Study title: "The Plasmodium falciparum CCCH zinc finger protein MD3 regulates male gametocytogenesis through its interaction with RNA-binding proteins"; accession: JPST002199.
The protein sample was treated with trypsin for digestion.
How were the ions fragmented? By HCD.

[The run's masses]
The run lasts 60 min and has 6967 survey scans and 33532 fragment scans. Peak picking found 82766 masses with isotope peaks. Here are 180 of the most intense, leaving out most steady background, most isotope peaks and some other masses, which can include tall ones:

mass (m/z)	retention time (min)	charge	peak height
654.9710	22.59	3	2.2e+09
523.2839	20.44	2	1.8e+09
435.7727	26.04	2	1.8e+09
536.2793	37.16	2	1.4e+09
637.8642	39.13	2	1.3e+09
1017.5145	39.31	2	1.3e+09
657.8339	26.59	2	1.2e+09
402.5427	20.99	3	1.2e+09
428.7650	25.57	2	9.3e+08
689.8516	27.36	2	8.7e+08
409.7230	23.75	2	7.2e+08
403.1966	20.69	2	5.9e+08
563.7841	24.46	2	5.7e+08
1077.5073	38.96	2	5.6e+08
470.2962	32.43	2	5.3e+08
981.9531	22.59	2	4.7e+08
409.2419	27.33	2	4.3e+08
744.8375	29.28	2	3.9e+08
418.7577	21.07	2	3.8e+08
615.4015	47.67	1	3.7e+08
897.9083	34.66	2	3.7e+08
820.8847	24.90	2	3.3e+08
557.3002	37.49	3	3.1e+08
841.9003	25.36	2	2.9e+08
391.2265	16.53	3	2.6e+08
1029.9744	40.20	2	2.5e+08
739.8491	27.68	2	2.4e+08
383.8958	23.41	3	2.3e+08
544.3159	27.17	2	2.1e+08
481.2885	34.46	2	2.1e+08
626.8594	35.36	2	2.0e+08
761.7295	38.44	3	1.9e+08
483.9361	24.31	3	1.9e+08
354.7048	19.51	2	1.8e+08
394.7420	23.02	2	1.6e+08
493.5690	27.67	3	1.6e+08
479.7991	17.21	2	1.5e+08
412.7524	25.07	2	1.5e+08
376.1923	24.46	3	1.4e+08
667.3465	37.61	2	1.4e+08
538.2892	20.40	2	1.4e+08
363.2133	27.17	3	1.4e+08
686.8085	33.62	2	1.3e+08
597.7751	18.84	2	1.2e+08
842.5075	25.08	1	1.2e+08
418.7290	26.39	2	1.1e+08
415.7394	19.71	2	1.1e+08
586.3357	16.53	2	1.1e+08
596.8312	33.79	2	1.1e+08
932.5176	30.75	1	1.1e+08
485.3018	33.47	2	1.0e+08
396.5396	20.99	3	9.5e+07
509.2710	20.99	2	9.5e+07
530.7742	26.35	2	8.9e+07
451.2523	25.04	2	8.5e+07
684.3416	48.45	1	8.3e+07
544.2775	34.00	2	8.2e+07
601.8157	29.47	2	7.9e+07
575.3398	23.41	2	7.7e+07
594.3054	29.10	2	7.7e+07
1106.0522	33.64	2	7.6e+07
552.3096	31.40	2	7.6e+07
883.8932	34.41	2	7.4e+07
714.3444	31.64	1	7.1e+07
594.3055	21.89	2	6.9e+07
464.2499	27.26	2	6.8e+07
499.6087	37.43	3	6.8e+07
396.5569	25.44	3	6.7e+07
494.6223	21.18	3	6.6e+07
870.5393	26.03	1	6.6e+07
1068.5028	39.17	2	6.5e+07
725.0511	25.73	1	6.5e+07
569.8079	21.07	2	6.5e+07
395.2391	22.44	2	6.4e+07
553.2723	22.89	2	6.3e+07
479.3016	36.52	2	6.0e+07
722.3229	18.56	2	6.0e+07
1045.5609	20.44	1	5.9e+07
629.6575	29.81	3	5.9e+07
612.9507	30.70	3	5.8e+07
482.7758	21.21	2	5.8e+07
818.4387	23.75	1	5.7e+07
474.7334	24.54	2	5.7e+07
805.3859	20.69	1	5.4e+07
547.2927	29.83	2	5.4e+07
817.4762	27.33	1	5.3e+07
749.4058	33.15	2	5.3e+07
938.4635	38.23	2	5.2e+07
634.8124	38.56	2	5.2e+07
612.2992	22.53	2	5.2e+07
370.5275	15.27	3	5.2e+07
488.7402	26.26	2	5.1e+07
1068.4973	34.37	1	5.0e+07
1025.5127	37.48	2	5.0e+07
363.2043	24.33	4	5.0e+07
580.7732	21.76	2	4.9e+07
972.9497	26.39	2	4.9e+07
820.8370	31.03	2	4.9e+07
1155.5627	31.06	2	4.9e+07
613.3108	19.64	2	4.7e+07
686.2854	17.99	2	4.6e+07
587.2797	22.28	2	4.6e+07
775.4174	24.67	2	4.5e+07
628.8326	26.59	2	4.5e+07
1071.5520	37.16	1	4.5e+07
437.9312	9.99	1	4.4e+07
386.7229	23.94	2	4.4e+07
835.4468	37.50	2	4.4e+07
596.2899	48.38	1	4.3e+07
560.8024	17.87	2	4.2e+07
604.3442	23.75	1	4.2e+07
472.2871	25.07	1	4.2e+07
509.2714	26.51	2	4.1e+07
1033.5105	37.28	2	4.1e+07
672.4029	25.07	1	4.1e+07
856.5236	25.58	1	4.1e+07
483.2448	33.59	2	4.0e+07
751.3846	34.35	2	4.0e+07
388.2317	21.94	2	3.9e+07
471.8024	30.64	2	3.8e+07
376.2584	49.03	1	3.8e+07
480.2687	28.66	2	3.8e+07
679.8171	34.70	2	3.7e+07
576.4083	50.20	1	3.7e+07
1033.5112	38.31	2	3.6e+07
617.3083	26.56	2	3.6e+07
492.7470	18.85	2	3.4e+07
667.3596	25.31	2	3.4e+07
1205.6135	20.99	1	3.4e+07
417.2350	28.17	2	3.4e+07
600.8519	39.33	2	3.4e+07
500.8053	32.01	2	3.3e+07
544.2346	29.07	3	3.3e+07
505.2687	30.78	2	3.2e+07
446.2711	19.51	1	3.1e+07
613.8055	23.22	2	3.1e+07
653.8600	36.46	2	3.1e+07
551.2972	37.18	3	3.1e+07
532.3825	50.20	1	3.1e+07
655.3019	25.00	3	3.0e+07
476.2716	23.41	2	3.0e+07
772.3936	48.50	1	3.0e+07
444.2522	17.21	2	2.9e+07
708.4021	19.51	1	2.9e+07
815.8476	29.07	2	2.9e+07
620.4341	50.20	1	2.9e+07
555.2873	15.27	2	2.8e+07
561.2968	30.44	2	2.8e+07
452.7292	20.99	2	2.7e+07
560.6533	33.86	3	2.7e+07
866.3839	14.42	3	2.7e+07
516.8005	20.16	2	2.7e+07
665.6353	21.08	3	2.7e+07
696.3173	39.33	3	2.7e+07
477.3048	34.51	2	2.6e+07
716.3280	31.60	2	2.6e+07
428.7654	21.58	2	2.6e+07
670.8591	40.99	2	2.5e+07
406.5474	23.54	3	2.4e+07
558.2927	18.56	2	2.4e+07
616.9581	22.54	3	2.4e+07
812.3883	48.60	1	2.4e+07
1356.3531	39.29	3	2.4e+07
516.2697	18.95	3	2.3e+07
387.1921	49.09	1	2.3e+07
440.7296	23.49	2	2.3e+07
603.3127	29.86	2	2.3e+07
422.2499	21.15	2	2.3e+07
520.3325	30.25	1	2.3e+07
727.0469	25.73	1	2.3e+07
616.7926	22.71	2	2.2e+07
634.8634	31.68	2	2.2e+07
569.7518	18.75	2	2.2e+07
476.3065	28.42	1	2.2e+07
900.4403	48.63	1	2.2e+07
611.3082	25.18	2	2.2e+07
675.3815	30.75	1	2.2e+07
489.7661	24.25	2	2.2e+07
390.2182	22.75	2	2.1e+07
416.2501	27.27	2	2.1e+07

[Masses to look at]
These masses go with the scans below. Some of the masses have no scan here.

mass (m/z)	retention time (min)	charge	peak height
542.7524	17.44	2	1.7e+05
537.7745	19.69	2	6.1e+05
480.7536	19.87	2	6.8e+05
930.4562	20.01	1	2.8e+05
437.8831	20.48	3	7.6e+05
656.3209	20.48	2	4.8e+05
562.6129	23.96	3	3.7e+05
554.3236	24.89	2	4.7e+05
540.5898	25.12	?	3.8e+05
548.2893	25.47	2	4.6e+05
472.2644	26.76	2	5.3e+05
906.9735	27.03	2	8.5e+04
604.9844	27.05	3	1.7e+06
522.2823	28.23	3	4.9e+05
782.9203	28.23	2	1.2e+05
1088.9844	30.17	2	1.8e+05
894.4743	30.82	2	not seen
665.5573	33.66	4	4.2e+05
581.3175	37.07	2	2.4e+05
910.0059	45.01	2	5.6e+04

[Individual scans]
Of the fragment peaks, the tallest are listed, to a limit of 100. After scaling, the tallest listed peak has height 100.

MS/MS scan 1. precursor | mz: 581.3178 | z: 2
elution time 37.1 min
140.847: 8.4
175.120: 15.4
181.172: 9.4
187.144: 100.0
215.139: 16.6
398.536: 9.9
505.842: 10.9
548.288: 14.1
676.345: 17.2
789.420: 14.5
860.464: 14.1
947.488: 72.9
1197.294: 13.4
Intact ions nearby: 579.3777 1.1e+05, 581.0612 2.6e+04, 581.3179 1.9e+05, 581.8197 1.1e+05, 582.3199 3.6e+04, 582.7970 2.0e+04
Top hit: TLSALQMLER 99%
Annotation:
mz,ion
175.120,y1
187.144,a2
215.139,b2
548.288,y4
676.345,y5
789.420,y6
860.464,y7
947.488,y8

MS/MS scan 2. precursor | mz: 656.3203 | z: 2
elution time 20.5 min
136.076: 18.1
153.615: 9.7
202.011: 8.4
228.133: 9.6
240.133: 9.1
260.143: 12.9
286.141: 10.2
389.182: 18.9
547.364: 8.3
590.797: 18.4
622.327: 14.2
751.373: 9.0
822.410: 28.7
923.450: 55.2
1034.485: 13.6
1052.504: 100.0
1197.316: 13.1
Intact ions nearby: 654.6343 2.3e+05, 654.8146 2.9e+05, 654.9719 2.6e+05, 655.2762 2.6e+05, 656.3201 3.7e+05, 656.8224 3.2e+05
Top hit: MKETAENYLGR 99%
Annotation:
mz,ion
136.076,imm(Y)
260.143,b2
389.182,b3
590.797,y10^2
622.327,y5
751.373,y6
822.410,y7
923.450,y8
1034.485,y9-H2O
1052.504,y9

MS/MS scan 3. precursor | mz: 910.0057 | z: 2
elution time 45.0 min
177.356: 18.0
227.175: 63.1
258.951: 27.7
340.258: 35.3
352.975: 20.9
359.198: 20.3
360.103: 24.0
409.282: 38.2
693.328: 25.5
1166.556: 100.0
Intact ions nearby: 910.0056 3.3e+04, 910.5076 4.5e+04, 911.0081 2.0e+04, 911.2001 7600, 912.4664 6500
Top hit: ILLISLPGAFTPTC[+57.0215]STK 90%
Annotation:
mz,ion
227.175,b2
340.258,b3
693.328,y6
1166.556,y11

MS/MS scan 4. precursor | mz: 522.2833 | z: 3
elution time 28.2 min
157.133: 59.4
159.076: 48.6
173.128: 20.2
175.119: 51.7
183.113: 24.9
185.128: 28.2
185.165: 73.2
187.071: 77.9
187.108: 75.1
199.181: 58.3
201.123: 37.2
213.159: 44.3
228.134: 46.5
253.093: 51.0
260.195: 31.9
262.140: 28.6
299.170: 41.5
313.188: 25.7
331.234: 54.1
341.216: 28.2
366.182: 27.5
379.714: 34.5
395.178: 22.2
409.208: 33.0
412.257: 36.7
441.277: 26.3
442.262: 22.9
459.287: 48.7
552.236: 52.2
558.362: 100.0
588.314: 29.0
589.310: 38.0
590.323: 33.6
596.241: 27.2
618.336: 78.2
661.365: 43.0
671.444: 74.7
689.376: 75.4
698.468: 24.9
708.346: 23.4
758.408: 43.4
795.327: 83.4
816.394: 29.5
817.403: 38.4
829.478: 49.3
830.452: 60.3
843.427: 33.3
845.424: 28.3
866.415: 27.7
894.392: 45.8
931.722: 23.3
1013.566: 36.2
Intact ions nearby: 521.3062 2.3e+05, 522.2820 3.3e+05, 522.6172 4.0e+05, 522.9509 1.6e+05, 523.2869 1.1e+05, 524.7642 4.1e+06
Top hit: ADIDHDQVLVQAIK 99%
Annotation:
mz,ion
159.076,a2
187.071,b2
260.195,y2
299.170,int(VQA)
313.188,int(QAI)
331.234,y3
341.216,int(QVL)
412.257,int(LVQA)
441.277,y8-NH3^2
442.262,y4-NH3
459.287,y4
552.236,b5
558.362,y5
671.444,y6
795.327,b7
894.392,b8

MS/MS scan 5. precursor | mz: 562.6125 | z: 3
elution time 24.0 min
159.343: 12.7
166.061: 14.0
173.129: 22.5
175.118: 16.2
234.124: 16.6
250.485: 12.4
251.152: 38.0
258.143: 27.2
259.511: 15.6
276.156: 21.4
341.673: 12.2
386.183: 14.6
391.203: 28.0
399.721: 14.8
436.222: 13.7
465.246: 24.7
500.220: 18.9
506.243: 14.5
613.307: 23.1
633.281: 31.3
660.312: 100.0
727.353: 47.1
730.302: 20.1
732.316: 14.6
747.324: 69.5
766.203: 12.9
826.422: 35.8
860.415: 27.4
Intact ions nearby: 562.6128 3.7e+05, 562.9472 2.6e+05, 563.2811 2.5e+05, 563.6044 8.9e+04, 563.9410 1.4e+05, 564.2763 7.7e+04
Top hit: FTHNINVLNNNEEK 99%
Annotation:
mz,ion
258.143,y2-H2O
276.156,y2
386.183,b3
500.220,b4
613.307,b5
633.281,y5
727.353,b6
730.302,y6-NH3
747.324,y6
826.422,b7
860.415,y7

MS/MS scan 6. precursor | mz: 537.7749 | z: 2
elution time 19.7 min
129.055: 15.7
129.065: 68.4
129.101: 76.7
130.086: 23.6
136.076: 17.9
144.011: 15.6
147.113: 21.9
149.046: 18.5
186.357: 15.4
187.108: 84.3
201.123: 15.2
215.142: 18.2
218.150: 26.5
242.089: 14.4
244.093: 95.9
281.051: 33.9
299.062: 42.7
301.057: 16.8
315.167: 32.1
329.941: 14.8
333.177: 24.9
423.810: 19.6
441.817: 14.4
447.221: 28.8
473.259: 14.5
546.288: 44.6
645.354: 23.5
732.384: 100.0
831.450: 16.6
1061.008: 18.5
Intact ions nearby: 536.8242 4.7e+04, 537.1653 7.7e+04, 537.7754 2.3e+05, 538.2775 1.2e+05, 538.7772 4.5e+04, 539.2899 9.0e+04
Top hit: GADVSVVNDAK 99%
Annotation:
mz,ion
129.065,b2
129.101,y1-H2O
130.086,y1-NH3
147.113,y1
187.108,int(VS)
201.123,y2-NH3
218.150,y2
244.093,b3
315.167,y3-H2O
333.177,y3
447.221,y4
546.288,y5
645.354,y6
732.384,y7
831.450,y8

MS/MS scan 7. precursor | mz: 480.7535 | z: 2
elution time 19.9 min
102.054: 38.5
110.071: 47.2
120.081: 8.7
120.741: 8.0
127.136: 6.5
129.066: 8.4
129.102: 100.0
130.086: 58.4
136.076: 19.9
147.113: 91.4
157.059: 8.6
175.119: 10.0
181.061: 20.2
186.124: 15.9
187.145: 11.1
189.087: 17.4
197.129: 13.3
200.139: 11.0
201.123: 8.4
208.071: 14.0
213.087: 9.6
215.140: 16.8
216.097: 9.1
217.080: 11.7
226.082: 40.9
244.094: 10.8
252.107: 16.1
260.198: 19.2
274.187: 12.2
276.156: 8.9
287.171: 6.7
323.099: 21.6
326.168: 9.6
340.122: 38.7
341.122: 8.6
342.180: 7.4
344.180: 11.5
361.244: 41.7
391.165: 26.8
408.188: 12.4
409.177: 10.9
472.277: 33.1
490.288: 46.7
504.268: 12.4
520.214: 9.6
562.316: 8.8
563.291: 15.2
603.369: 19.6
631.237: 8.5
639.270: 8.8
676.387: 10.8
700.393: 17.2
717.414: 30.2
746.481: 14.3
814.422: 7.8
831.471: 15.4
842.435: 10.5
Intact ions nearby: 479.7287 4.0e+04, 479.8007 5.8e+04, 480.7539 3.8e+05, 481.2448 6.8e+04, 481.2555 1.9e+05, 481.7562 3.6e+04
Top hit: ENNLETIK 99%
Annotation:
mz,ion
102.054,a1
129.102,y1-H2O
130.086,y1-NH3
147.113,y1
187.145,int(TI-CO)
197.129,int(TI-H2O)
215.140,int(TI)
216.097,a2
226.082,b2-H2O
244.094,b2
260.198,y2
340.122,b3-H2O
342.180,int(NNL)
344.180,int(LET)
361.244,y3
472.277,y4-H2O
490.288,y4
603.369,y5
700.393,y6-NH3
717.414,y6
814.422,y7-NH3
831.471,y7

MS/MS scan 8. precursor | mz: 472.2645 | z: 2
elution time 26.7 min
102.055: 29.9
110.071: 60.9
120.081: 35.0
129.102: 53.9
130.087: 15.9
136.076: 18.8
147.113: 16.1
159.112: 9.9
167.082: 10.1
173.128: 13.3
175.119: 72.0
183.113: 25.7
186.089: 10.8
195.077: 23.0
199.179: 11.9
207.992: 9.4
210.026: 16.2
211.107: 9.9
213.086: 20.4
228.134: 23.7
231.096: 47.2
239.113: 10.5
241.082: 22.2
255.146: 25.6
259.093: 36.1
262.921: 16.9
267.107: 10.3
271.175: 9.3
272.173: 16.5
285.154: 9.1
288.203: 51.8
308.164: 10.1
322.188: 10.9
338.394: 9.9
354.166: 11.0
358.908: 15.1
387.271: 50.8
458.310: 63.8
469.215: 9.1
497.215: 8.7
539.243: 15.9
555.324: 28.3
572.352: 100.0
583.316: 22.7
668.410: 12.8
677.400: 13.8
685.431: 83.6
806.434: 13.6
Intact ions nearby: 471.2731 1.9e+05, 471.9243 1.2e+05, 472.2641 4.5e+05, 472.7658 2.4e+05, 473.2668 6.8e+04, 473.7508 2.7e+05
Top hit: EELNAVLR 99%
Annotation:
mz,ion
102.055,a1
175.119,y1
186.089,int(NA)
228.134,int(LN)
231.096,a2
241.082,b2-H2O
259.093,b2
271.175,y2-NH3
285.154,int(NAV)
288.203,y2
354.166,b3-H2O
387.271,y3
458.310,y4
539.243,b5-H2O
555.324,y5-NH3
572.352,y5
668.410,y6-NH3
685.431,y6

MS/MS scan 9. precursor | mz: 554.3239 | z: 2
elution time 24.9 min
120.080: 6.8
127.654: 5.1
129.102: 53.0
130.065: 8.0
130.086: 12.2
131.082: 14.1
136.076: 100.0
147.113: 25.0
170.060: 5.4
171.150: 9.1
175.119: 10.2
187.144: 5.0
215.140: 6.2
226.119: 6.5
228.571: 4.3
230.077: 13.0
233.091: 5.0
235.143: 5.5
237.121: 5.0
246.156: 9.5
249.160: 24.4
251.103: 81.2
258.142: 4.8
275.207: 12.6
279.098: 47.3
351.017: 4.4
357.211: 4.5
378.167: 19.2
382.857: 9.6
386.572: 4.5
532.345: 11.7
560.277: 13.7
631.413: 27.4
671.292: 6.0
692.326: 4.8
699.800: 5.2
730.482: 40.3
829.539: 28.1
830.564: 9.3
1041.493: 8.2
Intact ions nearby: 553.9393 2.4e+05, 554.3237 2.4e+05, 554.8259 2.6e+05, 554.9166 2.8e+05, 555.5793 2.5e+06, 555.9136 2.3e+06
Top hit: DYVVVSGLKK 99%
Annotation:
mz,ion
129.102,y1-H2O
130.086,y1-NH3
136.076,imm(Y)
147.113,y1
251.103,a2
275.207,y2
279.098,b2
357.211,int(VSGL)
378.167,b3
532.345,y5
631.413,y6
730.482,y7

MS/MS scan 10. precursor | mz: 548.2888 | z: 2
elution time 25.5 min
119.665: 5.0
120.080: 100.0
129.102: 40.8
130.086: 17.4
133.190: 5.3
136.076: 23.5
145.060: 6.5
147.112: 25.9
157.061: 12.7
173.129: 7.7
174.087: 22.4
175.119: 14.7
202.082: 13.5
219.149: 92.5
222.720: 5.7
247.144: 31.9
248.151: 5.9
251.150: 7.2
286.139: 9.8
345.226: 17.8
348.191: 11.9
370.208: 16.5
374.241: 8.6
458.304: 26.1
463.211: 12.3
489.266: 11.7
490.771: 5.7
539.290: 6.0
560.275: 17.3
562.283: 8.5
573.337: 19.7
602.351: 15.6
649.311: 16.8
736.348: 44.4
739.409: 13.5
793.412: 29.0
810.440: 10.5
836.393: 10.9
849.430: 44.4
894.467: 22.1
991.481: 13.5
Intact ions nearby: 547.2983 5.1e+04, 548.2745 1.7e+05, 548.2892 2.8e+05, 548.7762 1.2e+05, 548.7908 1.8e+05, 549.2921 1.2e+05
Top hit: FVISSVDNSK 99%
Annotation:
mz,ion
120.080,imm(F)
129.102,y1-H2O
130.086,y1-NH3
147.112,y1
174.087,int(NS-CO)
202.082,int(NS)
219.149,a2
247.144,b2
348.191,y3
463.211,y4
562.283,y5
649.311,y6
736.348,y7
849.430,y8

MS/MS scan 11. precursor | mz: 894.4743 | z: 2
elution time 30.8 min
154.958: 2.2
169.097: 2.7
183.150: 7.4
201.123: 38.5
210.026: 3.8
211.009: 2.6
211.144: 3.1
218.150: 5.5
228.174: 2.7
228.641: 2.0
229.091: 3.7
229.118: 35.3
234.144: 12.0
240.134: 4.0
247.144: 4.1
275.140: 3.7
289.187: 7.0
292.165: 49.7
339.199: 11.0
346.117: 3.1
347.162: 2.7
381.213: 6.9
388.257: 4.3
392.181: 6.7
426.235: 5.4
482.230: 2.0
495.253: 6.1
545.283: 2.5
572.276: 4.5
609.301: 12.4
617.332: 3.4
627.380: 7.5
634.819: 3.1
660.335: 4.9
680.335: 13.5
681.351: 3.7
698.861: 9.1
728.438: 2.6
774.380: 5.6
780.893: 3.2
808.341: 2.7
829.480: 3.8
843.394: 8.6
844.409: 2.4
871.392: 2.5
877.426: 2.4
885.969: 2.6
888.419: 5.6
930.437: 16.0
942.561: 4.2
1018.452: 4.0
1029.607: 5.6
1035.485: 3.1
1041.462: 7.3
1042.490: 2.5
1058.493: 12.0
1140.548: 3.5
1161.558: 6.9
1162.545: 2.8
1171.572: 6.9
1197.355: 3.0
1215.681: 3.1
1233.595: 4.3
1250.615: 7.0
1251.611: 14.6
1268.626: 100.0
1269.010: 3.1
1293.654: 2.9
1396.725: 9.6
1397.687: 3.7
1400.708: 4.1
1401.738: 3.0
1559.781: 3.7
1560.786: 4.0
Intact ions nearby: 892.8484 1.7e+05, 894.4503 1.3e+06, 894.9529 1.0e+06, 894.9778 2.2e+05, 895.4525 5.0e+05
Top hit: KVC[+57.0215]GGAWSLTTPAAVAAK 99%
Annotation:
mz,ion
201.123,y2-NH3
211.144,b2-NH3
218.150,y2
228.174,b2
289.187,y3
388.257,y4
572.276,b11-H2O^2
627.380,y7
728.438,y8
780.893,y16^2
829.480,y9
885.969,prec-NH3^2
942.561,y10
1029.607,y11
1161.558,b11
1215.681,y12
1400.708,b14
1560.786,y16
Likely interfering peptide: DIYKPIQSYANNFSK (2+, m/z 894.45): b2 229.118, y2 234.144, y3 381.213, b3 392.181, y5 609.301, b5 617.332, y6 680.335, y8 930.437, y9 1058.493, y10 1171.572, y11 1268.626, b11 1293.654, y12 1396.725, y13 1559.781

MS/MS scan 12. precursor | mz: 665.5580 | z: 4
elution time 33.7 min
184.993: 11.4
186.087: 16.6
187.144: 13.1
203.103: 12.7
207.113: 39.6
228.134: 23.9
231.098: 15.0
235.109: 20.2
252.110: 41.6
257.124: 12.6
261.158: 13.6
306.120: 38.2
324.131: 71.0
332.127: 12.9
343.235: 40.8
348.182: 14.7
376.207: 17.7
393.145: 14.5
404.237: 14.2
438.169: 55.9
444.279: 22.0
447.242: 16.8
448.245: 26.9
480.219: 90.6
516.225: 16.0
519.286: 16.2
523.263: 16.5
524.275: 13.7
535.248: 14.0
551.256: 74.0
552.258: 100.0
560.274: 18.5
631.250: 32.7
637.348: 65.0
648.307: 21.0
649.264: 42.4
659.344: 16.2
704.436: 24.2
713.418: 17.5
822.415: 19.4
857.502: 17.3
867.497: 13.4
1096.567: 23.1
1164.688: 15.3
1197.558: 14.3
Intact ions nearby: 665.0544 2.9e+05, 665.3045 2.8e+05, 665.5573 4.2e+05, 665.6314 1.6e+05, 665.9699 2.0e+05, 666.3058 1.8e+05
Top hit: unidentified

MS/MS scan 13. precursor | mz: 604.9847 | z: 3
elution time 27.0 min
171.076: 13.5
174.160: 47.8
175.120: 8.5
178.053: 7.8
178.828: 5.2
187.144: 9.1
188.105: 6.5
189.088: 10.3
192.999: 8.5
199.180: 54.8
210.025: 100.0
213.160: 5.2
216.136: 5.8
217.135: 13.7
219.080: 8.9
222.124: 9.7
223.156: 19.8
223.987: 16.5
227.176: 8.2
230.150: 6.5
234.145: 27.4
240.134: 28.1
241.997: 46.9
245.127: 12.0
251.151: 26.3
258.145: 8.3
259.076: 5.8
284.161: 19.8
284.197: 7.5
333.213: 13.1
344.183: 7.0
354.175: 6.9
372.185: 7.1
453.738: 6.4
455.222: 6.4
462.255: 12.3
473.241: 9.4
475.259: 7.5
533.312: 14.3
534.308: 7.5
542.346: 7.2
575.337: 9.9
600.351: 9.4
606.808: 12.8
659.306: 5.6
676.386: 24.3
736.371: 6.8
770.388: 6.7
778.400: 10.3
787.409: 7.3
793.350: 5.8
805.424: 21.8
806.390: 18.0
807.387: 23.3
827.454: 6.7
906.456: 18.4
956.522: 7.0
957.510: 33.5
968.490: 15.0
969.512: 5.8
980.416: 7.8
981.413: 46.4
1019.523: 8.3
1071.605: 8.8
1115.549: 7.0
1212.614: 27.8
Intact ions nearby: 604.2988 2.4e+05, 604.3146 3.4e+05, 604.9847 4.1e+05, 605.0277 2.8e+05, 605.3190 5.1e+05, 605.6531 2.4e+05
Top hit: EKNTKPFYETIEVSK 99%
Annotation:
mz,ion
216.136,y2-H2O
230.150,a2
234.145,y2
240.134,b2-H2O
258.145,b2
333.213,y3
344.183,int(ETI)
354.175,b3-H2O
372.185,b3
455.222,b4-H2O
462.255,y4
473.241,b4
575.337,y5
606.808,y10^2
676.386,y6
778.400,y13^2
787.409,y7-H2O
805.424,y7
968.490,y8
1115.549,y9
1212.614,y10

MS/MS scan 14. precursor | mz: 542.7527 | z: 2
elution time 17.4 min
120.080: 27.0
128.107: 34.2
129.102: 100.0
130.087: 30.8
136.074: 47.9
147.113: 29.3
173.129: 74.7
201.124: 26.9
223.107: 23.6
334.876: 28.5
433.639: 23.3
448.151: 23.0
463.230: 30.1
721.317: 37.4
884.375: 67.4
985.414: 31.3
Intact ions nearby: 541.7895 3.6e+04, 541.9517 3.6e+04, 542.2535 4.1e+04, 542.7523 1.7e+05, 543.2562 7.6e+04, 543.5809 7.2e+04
Top hit: VTYEEGMQK 99%
Annotation:
mz,ion
129.102,y1-H2O
130.087,y1-NH3
136.074,imm(Y)
147.113,y1
173.129,a2
201.124,b2
463.230,y4
721.317,y6
884.375,y7
985.414,y8

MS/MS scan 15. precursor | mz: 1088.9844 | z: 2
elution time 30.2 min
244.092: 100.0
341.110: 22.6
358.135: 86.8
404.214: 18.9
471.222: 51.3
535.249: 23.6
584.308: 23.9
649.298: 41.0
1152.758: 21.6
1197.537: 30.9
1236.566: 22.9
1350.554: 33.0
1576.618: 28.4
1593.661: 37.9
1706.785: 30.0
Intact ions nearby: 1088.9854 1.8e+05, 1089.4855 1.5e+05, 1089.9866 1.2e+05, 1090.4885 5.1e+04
Top hit: NENLLNENNMDNINMQEK 90%
Annotation:
mz,ion
244.092,b2
341.110,b3-NH3
358.135,b3
404.214,y3
471.222,b4
535.249,y4
584.308,b5
649.298,y5
1350.554,y11
1576.618,y13-NH3
1593.661,y13

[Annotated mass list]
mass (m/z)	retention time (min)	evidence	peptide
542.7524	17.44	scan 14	VTYEEGMQK
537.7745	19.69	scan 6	GADVSVVNDAK
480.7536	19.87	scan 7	ENNLETIK
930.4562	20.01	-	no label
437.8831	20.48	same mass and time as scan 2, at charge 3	MKETAENYLGR
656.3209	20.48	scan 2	MKETAENYLGR
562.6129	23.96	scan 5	FTHNINVLNNNEEK
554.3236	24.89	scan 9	DYVVVSGLKK
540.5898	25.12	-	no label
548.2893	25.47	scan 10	FVISSVDNSK
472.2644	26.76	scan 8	EELNAVLR
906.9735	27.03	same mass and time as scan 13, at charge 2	EKNTKPFYETIEVSK
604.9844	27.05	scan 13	EKNTKPFYETIEVSK
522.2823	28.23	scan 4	ADIDHDQVLVQAIK
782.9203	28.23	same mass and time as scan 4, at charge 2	ADIDHDQVLVQAIK
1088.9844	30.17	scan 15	NENLLNENNMDNINMQEK
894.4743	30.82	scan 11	KVC[+57.0215]GGAWSLTTPAAVAAK
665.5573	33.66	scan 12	no label
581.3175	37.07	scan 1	TLSALQMLER
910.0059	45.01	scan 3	ILLISLPGAFTPTC[+57.0215]STK